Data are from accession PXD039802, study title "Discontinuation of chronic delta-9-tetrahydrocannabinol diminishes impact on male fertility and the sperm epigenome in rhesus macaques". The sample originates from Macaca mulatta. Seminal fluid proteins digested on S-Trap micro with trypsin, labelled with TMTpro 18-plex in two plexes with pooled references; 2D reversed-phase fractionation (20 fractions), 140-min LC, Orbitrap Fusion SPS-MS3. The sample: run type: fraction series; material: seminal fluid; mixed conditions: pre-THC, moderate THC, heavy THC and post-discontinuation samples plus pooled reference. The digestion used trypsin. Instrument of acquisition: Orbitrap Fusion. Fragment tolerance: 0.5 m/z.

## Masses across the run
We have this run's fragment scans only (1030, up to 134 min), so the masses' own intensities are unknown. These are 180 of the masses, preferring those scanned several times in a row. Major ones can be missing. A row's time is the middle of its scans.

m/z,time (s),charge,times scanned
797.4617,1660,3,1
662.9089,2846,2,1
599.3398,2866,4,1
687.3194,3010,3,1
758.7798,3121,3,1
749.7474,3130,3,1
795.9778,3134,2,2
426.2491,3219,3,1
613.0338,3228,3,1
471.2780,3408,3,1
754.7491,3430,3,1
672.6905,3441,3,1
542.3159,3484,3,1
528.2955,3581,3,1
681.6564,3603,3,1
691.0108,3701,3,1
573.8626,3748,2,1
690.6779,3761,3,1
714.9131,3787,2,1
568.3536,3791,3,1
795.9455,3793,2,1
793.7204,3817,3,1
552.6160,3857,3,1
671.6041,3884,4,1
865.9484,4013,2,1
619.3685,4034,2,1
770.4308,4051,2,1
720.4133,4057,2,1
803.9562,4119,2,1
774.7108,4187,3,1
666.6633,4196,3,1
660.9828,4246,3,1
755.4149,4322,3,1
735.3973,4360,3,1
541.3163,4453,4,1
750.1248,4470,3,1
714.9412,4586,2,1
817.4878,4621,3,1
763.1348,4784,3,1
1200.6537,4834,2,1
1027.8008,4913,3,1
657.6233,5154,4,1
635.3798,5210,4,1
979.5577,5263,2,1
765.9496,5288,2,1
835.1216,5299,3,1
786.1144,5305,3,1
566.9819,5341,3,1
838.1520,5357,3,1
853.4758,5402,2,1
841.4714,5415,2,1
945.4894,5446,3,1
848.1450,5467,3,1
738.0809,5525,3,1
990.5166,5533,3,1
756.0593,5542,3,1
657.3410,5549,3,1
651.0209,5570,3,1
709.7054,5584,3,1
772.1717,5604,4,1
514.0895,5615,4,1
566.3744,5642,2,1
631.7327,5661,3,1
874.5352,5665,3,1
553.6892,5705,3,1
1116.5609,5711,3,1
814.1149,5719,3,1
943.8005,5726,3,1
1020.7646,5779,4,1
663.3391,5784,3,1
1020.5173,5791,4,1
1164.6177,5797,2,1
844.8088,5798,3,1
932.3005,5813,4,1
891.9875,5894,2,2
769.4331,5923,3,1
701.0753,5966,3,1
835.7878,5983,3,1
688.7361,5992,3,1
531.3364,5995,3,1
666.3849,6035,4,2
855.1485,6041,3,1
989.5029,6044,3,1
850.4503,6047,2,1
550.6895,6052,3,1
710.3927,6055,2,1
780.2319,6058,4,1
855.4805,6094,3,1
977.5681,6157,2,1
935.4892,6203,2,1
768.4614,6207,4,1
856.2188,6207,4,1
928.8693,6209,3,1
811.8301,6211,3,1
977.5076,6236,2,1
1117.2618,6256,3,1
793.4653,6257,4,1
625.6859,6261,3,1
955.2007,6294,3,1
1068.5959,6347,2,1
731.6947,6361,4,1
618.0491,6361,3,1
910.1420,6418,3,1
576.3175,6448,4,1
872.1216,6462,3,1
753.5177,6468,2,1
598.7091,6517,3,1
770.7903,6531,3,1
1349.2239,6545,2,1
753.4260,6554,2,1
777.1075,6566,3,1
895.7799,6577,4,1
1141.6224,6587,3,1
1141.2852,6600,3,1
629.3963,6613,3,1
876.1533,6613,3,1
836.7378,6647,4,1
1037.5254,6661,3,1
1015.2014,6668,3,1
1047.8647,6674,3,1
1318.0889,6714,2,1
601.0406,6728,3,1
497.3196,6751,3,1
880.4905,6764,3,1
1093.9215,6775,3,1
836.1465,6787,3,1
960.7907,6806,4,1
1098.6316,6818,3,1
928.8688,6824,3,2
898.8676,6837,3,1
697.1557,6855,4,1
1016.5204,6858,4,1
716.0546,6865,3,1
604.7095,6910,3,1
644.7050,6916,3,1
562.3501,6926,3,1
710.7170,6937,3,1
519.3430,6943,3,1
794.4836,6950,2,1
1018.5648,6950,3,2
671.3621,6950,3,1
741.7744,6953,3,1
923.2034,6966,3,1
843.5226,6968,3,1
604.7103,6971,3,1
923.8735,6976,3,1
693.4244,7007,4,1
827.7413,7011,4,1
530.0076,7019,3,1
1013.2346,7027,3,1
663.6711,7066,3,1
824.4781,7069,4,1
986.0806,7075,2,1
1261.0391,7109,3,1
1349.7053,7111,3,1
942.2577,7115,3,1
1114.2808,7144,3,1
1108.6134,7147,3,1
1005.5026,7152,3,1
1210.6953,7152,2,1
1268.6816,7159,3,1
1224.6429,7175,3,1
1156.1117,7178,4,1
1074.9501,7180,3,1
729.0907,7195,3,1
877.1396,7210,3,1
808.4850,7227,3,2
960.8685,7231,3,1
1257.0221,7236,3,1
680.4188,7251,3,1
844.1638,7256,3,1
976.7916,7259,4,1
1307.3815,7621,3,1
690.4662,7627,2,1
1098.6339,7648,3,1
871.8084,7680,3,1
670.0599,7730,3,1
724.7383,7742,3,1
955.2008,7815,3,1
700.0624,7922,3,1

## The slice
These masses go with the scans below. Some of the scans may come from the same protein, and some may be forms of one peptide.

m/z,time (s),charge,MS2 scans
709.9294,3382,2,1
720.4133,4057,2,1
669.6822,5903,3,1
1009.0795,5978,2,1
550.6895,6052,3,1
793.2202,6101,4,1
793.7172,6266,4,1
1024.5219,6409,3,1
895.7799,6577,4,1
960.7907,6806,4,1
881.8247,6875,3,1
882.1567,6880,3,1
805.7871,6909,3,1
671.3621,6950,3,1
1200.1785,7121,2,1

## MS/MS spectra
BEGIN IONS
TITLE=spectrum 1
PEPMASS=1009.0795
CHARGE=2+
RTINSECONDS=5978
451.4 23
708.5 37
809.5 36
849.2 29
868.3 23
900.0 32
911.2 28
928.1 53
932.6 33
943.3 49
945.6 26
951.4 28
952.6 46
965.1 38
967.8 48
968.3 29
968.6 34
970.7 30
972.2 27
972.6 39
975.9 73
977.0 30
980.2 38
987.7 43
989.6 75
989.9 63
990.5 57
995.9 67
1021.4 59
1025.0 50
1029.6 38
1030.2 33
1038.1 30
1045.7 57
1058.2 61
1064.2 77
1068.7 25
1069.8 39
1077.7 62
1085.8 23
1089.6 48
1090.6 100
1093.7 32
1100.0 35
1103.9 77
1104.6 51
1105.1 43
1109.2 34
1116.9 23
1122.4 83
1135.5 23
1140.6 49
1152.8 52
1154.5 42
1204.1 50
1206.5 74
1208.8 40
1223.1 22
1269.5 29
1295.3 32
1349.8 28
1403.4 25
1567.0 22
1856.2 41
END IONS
Annotated peaks: 451.4: y1+; 708.5: y4+; 809.5: y5+; 972.6: y6+; 1085.8: y7+; 1349.8: y9+; 932.6: b5+; 1045.7: b6+; 1208.8: b7+; 1567.0: b11+; 1068.7: y7-NH3+
Leading candidate: (tmtpro)-YSLTYIYTGLSK(tmtpro)
Confidence in the match: 90%

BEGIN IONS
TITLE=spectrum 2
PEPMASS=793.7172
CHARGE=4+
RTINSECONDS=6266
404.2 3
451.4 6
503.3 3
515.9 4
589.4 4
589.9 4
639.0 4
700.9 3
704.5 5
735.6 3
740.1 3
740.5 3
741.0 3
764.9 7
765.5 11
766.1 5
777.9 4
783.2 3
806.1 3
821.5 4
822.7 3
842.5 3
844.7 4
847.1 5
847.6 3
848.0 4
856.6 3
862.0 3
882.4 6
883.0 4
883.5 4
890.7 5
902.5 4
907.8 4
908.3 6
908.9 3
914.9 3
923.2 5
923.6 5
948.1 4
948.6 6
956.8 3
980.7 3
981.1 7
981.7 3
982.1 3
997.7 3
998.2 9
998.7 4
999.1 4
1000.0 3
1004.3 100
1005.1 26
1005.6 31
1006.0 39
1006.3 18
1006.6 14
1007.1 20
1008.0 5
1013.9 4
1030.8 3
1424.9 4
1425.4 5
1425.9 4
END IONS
Annotated peaks: 451.4: y1+; 1030.8: y3+; 404.2: b1+; 503.3: b2+; 765.5: b8++; 847.1: b9++; 948.1: b11++; 997.7: b12++
Leading candidate: (tmtpro)-VVSTNYK(tmtpro)EYAMVFFK(tmtpro)K(tmtpro) picked at isotope +1
Confidence in the match: 90%

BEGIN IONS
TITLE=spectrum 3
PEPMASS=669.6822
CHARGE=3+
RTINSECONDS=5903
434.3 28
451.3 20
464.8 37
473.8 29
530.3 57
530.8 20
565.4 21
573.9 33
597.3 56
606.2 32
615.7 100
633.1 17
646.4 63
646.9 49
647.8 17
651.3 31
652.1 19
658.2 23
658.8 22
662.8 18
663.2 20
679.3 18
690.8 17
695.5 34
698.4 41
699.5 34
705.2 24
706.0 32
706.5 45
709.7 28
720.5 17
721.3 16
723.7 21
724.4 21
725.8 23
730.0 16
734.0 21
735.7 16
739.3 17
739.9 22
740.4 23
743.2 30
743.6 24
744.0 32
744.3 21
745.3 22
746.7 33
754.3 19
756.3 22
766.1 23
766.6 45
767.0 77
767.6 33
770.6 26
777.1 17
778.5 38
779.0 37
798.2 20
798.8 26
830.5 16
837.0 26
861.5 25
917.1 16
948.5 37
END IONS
Annotated peaks: 434.3: y3+; 597.3: y4+; 698.4: y5+; 861.5: y6+; 948.5: y7+; 709.7: y12++; 473.8: b7++; 530.3: b8++; 573.9: b9++; 706.0: b11++; 837.0: b13++; 917.1: b14++
Leading candidate: (tmtpro)-MGPGLSVLSYTYVC(cam)R
Confidence in the match: 99%

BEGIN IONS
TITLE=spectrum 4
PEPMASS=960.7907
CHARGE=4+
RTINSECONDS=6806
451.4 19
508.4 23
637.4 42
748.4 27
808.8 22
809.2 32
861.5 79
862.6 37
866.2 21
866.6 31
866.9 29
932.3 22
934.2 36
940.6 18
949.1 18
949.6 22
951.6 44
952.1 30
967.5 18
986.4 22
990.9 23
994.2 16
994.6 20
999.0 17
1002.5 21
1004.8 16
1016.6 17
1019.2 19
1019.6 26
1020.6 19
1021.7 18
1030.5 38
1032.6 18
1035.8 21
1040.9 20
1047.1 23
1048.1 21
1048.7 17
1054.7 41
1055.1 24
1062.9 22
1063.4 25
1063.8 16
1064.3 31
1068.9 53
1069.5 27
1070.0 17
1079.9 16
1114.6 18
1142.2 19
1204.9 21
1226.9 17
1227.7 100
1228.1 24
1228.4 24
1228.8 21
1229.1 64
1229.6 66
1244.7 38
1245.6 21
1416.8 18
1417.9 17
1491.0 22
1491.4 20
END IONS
Annotated peaks: 451.4: y1+; 637.4: y3+; 1244.7: y8+; 951.6: y11++; 809.2: y16+++; 994.2: y21+++; 748.4: b4+; 861.5: b5+; 1416.8: b10+; 866.6: b18+++; 1035.8: b22+++; 1068.9: b23+++; 940.6: b6-H2O+; 862.6: b5+ isotope; 1245.6: y8+ isotope; 1417.9: b10+ isotope
Leading candidate: (tmtpro)-IAC(cam)VLPVLMDGIQSHPQK(tmtpro)PFYTVGEK(tmtpro)
Confidence in the match: 90%

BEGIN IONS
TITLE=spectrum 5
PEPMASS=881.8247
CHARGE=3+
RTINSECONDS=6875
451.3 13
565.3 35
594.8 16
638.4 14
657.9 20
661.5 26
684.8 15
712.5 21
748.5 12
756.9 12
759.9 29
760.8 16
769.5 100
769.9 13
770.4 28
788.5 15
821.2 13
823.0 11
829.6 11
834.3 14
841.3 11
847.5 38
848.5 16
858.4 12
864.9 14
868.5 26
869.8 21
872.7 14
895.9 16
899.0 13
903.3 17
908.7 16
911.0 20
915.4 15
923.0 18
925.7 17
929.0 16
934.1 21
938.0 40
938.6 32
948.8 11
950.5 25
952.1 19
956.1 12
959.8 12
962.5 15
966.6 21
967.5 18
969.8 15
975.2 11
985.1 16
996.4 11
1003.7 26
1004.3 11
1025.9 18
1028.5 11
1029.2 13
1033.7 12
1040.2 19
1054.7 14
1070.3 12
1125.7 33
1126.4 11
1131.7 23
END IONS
Annotated peaks: 451.3: y1+; 565.3: y2+; 712.5: y3+; 769.5: y4+; 1125.7: y7+; 756.9: y11++; 821.2: y12++; 899.0: y14++; 948.8: y15++; 661.5: b4+; 748.5: b5+; 847.5: b6+; 1003.7: b8+; 1131.7: b9+; 594.8: b10++; 638.4: b11++; 759.9: b13++; 788.5: b14++; 938.0: b16++; 966.6: b17++; 1040.2: b18++; 829.6: b6-H2O+; 848.5: b6+ isotope
Leading candidate: (tmtpro)-LTAASVGVQGSGWGWLGFNK(tmtpro)
Confidence in the match: 99%

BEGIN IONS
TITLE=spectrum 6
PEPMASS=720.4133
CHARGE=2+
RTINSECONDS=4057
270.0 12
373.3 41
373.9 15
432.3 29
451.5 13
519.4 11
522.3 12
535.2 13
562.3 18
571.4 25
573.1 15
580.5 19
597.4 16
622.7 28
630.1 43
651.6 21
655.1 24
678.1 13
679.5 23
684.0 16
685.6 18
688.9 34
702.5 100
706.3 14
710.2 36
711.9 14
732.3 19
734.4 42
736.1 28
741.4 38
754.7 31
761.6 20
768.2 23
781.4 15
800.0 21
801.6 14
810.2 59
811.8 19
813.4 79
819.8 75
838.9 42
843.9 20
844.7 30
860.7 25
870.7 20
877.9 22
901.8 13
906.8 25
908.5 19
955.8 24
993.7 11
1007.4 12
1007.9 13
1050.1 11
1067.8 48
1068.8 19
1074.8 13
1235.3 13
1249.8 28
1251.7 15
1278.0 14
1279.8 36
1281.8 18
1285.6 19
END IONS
Annotated peaks: 373.3: y3+; 761.6: y7+; 860.7: y8+; 1007.9: y9+; 580.5: b2+; 679.5: b3+; 1067.8: b7+; 571.4: y5-H2O+; 562.3: b2-H2O+; 651.6: a3+; 1068.8: b7+ isotope
Leading candidate: (tmtpro)-QFVTATDVVR
Confidence in the match: 90%

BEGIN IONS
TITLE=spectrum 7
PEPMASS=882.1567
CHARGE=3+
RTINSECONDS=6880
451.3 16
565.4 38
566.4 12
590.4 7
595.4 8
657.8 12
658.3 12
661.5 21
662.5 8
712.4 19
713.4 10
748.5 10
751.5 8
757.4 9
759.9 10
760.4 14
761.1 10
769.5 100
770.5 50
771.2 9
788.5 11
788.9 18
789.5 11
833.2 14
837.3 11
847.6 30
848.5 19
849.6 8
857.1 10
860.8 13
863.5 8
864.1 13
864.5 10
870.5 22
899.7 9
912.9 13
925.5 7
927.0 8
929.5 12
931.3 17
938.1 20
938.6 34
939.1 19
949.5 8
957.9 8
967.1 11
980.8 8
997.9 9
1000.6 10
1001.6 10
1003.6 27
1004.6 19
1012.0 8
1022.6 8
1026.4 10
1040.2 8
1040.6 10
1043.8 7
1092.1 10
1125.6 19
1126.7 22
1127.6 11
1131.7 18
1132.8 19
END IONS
Annotated peaks: 451.3: y1+; 565.4: y2+; 712.4: y3+; 769.5: y4+; 1125.6: y7+; 870.5: y13++; 590.4: b3+; 661.5: b4+; 748.5: b5+; 847.6: b6+; 1003.6: b8+; 1131.7: b9+; 759.9: b13++; 788.5: b14++; 938.1: b16++; 1040.2: b18++; 864.5: y5-H2O+; 566.4: y2+ isotope; 662.5: b4+ isotope; 713.4: y3+ isotope; 770.5: y4+ isotope; 848.5: b6+ isotope; 1004.6: b8+ isotope
Leading candidate: (tmtpro)-LTAASVGVQGSGWGWLGFNK(tmtpro) picked at isotope +1
Confidence in the match: 85%

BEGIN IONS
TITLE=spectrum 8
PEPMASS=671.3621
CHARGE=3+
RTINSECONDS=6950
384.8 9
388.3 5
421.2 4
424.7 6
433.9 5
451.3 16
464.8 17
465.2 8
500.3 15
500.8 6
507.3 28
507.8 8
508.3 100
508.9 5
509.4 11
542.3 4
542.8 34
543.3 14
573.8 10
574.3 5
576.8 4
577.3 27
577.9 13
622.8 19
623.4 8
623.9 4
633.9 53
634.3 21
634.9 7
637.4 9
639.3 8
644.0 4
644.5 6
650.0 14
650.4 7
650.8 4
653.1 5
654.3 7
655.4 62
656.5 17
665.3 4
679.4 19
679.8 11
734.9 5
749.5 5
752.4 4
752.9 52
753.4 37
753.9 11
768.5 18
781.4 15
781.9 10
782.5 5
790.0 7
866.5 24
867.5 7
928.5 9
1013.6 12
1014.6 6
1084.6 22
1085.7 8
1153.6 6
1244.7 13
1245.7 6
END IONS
Annotated peaks: 451.3: y1+; 508.3: y2+; 655.4: y3+; 768.5: y4+; 384.8: y4++; 928.5: y5+; 464.8: y5++; 500.3: y6++; 573.8: y7++; 866.5: b5+; 1013.6: b6+; 1084.6: b7+; 542.8: b7++; 1244.7: b8+; 622.8: b8++; 679.4: b9++; 752.9: b10++; 781.4: b11++; 637.4: y3-H2O+; 507.3: b6++ or a2+; 656.5: y3+ isotope; 867.5: b5+ isotope; 1014.6: b6+ isotope; 1085.7: b7+ isotope
Leading candidate: (tmtpro)-MVMTVFAC(cam)LM(ox)GK(tmtpro)
Confidence in the match: 99%

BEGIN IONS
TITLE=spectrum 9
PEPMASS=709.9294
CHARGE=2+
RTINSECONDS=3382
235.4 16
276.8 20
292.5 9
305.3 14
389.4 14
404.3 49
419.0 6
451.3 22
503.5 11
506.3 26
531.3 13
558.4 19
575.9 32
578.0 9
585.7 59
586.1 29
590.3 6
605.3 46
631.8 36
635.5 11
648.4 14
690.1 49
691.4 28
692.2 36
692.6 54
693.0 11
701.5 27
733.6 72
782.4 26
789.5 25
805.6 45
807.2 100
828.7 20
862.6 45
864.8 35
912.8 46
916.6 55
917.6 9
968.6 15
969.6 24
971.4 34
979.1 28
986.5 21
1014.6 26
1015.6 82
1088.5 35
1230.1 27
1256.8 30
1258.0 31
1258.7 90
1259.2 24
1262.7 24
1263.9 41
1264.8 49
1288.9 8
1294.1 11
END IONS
Annotated peaks: 451.3: y1+; 916.6: y5+; 1015.6: y6+; 404.3: b1+; 503.5: b2+; 590.3: b3+; 691.4: b4+; 805.6: b5+; 968.6: b6+; 917.6: y5+ isotope
Leading candidate: (tmtpro)-VVSTNYK(tmtpro)
Confidence in the match: 90%

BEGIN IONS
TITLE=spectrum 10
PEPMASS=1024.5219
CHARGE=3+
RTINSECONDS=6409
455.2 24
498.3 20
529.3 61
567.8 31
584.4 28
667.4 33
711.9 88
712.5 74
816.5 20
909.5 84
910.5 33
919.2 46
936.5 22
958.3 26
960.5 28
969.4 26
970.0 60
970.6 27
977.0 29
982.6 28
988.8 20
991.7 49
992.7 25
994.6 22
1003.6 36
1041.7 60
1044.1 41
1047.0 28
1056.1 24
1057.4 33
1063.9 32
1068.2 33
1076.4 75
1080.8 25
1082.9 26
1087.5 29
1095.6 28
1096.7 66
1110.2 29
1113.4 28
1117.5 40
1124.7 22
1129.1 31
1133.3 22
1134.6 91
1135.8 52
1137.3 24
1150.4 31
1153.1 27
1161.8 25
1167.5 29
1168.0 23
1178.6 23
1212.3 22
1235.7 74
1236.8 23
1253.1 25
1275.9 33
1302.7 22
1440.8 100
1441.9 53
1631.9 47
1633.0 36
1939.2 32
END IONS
Annotated peaks: 529.3: y5+; 909.5: y9+; 455.2: y9++; 1134.6: y11+; 567.8: y11++; 1235.7: y12+; 1631.9: y15+; 816.5: y15++; 1253.1: y23++; 1167.5: b7+; 584.4: b7++; 1440.8: b10+; 919.2: b13++; 970.0: b14++; 960.5: b14-H2O++; 910.5: y9+ isotope; 1135.8: y11+ isotope; 1236.8: y12+ isotope; 1441.9: b10+ isotope; 1633.0: y15+ isotope
Leading candidate: (tmtpro)-DFC(cam)NNLVTTAPLWTPQPPADPGSLR
Confidence in the match: 90%

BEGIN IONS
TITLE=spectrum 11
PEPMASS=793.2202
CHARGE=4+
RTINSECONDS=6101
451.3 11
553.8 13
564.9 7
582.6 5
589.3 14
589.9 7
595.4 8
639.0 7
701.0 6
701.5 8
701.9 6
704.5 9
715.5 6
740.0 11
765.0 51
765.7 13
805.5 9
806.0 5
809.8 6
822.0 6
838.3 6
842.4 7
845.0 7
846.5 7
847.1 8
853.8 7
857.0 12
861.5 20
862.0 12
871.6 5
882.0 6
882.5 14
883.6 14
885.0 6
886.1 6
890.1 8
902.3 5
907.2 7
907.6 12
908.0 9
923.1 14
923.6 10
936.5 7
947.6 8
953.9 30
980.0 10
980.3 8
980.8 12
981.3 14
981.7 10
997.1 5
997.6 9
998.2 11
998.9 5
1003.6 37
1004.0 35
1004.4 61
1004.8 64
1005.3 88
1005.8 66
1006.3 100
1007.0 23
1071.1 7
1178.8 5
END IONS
Annotated peaks: 451.3: y1+; 589.3: y4++; 639.0: y5++; 704.5: y6++; 740.0: y7++; 890.1: y14+++; 923.1: y15+++; 805.5: b5+; 701.0: b7++; 765.0: b8++; 846.5: b9++; 882.0: b10++; 947.6: b11++; 997.6: b12++; 907.6: b15+++
Leading candidate: (tmtpro)-VVSTNYK(tmtpro)QYAMVFFK(tmtpro)K(tmtpro)
Confidence in the match: 99%

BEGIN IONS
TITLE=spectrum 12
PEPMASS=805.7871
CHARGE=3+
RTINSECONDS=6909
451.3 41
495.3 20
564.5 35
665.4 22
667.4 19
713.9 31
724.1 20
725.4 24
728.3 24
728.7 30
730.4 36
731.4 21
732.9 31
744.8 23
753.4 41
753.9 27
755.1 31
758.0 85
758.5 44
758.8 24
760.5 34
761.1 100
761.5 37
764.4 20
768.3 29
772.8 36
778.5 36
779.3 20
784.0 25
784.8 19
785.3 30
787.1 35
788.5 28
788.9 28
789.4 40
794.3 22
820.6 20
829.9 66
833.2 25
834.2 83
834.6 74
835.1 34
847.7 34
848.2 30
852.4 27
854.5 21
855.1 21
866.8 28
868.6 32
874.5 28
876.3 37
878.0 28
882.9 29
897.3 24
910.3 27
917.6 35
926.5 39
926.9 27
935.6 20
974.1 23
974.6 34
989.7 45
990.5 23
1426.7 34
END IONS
Annotated peaks: 451.3: y1+; 564.5: y2+; 665.4: y3+; 989.7: y6+; 495.3: y6++; 725.4: b3+; 935.6: b5+; 1426.7: b9+; 713.9: b9++; 876.3: b12++; 926.9: b13++; 874.5: y5-H2O+; 788.5: y11-H2O++; 753.4: b10-H2O++; 990.5: y6+ isotope
Leading candidate: (tmtpro)-FIC(cam)PLTGM(ox)WPINTLK(tmtpro)
Confidence in the match: 98%

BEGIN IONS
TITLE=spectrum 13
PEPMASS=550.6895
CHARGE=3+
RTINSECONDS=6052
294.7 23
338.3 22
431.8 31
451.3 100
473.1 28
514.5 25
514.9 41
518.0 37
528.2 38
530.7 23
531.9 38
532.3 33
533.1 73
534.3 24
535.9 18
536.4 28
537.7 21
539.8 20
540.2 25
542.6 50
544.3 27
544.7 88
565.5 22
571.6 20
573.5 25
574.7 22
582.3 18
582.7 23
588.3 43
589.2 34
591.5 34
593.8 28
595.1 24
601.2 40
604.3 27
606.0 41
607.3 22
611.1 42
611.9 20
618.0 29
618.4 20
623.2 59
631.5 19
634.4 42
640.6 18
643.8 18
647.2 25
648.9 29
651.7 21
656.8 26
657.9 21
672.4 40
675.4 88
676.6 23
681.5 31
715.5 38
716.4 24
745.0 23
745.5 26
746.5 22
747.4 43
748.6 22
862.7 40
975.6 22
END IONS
Annotated peaks: 451.3: y1+; 588.3: y2+; 675.4: y3+; 338.3: y3++; 715.5: b4+; 862.7: b5+; 431.8: b5++; 975.6: b6+; 531.9: b7++; 544.7: precursor-H2O+++; 676.6: y3+ isotope
Leading candidate: (tmtpro)-ILIAFISHK(tmtpro)
Confidence in the match: 95%

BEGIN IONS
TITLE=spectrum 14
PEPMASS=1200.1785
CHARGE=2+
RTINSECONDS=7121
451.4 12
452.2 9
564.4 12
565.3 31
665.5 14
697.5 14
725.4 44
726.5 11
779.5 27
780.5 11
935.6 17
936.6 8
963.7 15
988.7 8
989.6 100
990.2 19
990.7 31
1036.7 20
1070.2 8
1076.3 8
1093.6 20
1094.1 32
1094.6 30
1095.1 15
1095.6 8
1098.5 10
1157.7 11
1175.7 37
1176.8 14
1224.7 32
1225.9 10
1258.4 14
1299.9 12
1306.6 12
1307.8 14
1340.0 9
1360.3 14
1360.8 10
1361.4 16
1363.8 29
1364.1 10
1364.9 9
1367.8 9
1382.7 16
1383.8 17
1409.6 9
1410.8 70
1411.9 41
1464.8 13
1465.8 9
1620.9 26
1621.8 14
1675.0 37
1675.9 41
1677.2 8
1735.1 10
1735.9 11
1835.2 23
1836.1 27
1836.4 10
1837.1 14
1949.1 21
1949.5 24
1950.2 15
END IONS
Compared with scan 12, this peptide measures about 16.00 Da lighter. Shared peaks include scan 12's b3+, b5+, y1+, y2+, y3+ and y6+. Moved by the same mass: scan 12's b9+ to 1410.8.
Annotated peaks: 451.4: y1+; 564.4: y2+; 665.5: y3+; 779.5: y4+; 989.6: y6+; 1175.7: y7+; 1363.8: y9+; 1464.8: y10+; 1675.0: y12+; 565.3: b2+; 725.4: b3+; 935.6: b5+; 1036.7: b6+; 1093.6: b7+; 1224.7: b8+; 1410.8: b9+; 1620.9: b11+; 1735.1: b12+; 1949.1: b14+; 1157.7: y7-H2O+; 697.5: a3+; 1382.7: a9+; 726.5: b3+ isotope; 780.5: y4+ isotope; 936.6: b5+ isotope; 1176.8: y7+ isotope; 1225.9: b8+ isotope; 1411.9: b9+ isotope; 1465.8: y10+ isotope; 1621.8: b11+ isotope; 1675.9: y12+ isotope; 1735.9: b12+ isotope
Leading candidate: (tmtpro)-FIC(cam)PLTGMWPINTLK(tmtpro)
Confidence in the match: 99%

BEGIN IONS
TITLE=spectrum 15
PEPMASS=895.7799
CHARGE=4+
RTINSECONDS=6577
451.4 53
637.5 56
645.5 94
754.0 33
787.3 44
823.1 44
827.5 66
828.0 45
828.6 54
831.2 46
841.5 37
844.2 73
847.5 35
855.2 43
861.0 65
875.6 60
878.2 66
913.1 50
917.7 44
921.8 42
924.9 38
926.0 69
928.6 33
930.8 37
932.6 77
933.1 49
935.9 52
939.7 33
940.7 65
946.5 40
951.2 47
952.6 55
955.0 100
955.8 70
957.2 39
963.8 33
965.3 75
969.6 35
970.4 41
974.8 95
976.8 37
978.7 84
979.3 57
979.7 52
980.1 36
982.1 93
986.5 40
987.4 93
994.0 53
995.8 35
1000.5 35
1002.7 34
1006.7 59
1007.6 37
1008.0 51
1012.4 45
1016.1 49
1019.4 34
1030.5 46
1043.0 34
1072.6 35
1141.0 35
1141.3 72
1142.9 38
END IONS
Annotated peaks: 451.4: y1+; 645.5: y3+; 754.0: b11++; 827.5: b12++; 1072.6: b16++
Leading candidate: (tmtpro)-IQIQNQIHGAVFPFVFYPVK(tmtpro)PPK(tmtpro)
Confidence in the match: 99%

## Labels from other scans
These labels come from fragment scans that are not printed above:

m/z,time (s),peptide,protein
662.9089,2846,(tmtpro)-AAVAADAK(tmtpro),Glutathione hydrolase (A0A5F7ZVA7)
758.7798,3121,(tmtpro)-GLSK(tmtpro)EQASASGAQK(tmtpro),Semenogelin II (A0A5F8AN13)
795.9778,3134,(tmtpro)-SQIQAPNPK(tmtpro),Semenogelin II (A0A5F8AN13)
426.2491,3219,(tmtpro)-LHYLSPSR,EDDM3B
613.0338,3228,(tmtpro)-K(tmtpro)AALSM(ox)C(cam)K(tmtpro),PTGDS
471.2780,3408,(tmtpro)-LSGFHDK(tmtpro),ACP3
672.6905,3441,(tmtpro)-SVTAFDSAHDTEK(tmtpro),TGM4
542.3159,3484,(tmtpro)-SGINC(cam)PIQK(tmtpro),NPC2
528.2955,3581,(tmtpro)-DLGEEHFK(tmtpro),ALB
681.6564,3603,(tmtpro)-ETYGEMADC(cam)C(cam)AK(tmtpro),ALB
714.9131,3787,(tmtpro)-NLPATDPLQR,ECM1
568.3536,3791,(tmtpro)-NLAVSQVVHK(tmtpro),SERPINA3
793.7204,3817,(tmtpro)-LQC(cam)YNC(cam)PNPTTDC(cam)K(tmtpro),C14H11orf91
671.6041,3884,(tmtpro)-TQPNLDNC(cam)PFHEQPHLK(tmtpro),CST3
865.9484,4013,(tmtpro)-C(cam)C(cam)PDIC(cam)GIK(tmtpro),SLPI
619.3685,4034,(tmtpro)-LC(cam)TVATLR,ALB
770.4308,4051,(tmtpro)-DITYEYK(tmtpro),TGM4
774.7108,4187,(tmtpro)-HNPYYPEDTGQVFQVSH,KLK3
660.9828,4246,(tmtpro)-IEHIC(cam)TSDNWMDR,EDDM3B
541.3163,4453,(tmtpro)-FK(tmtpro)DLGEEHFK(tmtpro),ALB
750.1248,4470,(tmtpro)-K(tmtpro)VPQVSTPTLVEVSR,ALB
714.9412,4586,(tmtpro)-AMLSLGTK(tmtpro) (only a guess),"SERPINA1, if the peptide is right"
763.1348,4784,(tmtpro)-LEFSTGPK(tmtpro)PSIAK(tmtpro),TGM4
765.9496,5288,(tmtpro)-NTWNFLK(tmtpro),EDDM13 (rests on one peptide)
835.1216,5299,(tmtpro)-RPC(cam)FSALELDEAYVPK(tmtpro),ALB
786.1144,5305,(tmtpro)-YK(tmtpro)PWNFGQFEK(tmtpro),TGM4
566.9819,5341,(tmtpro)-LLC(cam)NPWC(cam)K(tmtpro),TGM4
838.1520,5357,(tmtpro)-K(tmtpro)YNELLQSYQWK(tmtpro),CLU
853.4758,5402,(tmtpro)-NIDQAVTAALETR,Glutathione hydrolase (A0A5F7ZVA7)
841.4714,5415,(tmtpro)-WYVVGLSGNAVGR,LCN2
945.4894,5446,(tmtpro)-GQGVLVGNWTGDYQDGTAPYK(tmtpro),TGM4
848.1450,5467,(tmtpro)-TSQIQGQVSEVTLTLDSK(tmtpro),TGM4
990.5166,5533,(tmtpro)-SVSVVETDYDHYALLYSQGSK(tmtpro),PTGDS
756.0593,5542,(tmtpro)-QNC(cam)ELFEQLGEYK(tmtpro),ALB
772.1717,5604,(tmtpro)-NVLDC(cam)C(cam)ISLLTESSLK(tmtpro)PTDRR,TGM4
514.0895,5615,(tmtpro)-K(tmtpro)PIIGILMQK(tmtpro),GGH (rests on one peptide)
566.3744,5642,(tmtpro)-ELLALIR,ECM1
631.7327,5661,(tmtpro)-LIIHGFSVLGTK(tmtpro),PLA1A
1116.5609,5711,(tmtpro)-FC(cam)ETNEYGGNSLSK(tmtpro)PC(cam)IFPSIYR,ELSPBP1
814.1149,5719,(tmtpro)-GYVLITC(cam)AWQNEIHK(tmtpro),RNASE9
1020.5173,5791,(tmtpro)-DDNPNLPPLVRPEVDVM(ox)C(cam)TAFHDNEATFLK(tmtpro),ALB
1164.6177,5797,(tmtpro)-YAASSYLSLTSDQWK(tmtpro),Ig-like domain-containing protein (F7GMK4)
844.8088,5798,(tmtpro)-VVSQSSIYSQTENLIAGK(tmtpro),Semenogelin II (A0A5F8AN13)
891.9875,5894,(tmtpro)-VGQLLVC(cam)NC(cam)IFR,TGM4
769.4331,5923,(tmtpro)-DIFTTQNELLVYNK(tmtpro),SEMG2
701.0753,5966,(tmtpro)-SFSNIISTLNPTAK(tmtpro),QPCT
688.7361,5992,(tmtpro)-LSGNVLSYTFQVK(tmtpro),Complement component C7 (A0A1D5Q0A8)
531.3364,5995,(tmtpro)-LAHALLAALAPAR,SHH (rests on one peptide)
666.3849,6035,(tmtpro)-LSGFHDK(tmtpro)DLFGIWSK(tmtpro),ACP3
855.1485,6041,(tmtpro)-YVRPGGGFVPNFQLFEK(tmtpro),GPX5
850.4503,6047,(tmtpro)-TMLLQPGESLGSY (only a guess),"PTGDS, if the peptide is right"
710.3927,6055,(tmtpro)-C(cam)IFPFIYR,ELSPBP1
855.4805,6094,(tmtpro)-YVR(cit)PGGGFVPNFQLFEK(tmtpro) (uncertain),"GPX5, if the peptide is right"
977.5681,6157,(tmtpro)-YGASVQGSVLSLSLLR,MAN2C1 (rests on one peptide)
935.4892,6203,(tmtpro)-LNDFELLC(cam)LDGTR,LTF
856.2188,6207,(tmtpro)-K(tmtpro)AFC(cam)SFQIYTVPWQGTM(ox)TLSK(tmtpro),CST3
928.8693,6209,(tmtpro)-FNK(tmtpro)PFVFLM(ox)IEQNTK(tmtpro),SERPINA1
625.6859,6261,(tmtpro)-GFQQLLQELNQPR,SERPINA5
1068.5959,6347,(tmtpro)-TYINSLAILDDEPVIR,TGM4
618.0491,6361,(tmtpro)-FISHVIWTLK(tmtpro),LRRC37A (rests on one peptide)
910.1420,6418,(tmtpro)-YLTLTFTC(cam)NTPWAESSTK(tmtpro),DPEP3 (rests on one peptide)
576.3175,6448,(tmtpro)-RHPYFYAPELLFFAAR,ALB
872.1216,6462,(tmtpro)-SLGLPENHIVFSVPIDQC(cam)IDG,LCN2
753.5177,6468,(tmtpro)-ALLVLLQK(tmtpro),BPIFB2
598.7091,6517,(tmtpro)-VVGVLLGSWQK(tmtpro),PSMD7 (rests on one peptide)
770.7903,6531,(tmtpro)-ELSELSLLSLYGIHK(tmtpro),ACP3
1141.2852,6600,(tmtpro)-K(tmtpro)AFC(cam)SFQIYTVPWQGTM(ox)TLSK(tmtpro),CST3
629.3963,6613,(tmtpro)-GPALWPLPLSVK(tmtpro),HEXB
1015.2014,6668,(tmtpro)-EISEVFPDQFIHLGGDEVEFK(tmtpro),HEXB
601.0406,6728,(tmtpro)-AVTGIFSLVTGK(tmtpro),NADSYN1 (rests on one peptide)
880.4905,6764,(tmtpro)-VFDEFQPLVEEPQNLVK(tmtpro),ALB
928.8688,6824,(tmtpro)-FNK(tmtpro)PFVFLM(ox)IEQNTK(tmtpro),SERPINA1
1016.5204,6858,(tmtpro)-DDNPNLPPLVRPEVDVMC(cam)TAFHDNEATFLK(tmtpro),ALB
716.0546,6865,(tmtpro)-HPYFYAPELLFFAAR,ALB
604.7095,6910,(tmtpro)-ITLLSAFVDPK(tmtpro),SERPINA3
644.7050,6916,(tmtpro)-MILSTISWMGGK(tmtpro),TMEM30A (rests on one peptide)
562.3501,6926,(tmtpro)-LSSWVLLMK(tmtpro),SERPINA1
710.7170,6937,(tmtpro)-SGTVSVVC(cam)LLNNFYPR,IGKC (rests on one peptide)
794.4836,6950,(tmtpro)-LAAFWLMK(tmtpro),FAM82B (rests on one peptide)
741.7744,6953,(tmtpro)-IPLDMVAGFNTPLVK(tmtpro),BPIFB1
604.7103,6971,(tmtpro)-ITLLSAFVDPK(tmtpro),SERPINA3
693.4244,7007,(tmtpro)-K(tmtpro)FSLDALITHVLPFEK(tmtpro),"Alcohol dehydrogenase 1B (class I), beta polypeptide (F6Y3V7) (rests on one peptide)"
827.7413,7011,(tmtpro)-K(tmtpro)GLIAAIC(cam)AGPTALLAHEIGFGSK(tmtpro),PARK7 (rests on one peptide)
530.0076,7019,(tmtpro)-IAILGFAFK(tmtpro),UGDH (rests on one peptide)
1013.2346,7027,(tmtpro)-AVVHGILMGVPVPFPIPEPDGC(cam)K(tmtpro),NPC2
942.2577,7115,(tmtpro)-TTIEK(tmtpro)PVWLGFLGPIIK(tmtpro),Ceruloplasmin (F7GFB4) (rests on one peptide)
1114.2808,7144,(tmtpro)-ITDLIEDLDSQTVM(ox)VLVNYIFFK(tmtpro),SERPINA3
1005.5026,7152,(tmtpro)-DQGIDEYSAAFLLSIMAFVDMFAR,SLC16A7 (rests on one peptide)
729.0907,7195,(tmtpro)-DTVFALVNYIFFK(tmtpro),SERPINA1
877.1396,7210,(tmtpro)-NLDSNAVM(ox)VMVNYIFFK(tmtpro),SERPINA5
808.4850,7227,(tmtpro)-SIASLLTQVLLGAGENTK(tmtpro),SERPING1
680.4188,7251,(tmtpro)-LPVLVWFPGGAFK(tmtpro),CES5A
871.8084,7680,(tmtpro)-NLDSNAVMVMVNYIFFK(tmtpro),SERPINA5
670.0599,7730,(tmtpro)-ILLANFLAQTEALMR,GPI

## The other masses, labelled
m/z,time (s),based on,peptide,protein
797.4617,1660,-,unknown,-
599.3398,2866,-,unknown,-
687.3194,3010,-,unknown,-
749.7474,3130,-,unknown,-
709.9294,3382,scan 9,(tmtpro)-VVSTNYK(tmtpro),LCN2
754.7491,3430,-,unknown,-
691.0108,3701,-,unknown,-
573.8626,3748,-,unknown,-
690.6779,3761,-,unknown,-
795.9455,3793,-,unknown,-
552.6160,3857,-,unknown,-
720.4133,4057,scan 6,(tmtpro)-QFVTATDVVR,LCP1
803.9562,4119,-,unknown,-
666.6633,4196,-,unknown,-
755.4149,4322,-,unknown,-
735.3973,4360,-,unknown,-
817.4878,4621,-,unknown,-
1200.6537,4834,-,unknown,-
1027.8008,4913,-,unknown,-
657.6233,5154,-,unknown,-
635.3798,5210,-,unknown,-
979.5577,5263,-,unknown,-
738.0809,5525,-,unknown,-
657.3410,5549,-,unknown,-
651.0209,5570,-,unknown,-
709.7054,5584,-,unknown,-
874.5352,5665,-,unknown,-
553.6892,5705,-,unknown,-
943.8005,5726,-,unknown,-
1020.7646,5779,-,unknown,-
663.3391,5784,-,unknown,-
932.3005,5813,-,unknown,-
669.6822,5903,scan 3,(tmtpro)-MGPGLSVLSYTYVC(cam)R,CD177
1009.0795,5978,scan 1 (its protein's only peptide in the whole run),(tmtpro)-YSLTYIYTGLSK(tmtpro),AZGP1 (rests on one peptide)
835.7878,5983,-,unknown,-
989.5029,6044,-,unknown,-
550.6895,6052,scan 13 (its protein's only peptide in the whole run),(tmtpro)-ILIAFISHK(tmtpro),TRPM7 (rests on one peptide)
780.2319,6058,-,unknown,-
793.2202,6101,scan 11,(tmtpro)-VVSTNYK(tmtpro)QYAMVFFK(tmtpro)K(tmtpro),a variant or close relative of LCN2
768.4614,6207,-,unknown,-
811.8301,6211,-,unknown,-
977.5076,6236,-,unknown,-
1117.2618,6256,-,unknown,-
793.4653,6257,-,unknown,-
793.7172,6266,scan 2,(tmtpro)-VVSTNYK(tmtpro)EYAMVFFK(tmtpro)K(tmtpro) picked at isotope +1,LCN2
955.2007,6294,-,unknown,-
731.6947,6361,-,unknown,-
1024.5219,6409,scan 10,(tmtpro)-DFC(cam)NNLVTTAPLWTPQPPADPGSLR,CD177
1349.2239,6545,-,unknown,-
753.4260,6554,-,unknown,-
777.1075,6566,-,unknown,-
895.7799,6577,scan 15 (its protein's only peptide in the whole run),(tmtpro)-IQIQNQIHGAVFPFVFYPVK(tmtpro)PPK(tmtpro),VPS13A (rests on one peptide)
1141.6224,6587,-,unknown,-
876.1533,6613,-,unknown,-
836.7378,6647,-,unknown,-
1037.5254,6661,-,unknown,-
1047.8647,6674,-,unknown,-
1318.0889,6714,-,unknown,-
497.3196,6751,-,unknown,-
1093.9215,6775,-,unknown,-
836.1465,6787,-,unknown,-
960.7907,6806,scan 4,(tmtpro)-IAC(cam)VLPVLMDGIQSHPQK(tmtpro)PFYTVGEK(tmtpro),Complement component C7 (A0A1D5Q0A8)
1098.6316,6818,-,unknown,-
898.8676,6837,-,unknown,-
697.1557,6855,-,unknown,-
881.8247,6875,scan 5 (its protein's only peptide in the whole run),(tmtpro)-LTAASVGVQGSGWGWLGFNK(tmtpro),SOD2 (rests on one peptide)
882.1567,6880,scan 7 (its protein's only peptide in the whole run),(tmtpro)-LTAASVGVQGSGWGWLGFNK(tmtpro) picked at isotope +1,SOD2 (rests on one peptide)
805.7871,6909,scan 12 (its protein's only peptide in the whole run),(tmtpro)-FIC(cam)PLTGM(ox)WPINTLK(tmtpro),APOH (rests on one peptide)
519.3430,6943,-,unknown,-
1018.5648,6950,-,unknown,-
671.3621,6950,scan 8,(tmtpro)-MVMTVFAC(cam)LM(ox)GK(tmtpro),LCP1
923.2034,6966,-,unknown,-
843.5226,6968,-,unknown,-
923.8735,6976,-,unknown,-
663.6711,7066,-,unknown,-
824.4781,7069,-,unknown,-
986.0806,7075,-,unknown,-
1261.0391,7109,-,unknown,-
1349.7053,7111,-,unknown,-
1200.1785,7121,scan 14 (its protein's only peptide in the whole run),(tmtpro)-FIC(cam)PLTGMWPINTLK(tmtpro),APOH (rests on one peptide)
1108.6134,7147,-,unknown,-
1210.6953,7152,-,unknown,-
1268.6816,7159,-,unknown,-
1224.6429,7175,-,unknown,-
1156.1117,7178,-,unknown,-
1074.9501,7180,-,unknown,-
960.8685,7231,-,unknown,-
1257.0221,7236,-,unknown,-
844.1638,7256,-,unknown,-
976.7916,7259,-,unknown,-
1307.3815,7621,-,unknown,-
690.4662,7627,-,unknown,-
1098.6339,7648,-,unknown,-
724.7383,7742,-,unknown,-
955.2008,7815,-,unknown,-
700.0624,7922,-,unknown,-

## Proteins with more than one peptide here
- Scans 2, 9 and 11: 3 peptides of Lipocalin 2 (LCN2, H9H4D4) or of its close relatives.
- Scans 3 and 10: 2 peptides of CD177 molecule (CD177, F7H098). These scans cover residues 115-129 and 132-156 of its 424 residues.
- Scans 6 and 8: 2 peptides of Lymphocyte cytosolic protein 1 (LCP1, F7HQU5). These scans cover residues 357-366 and 620-631 of its 636 residues.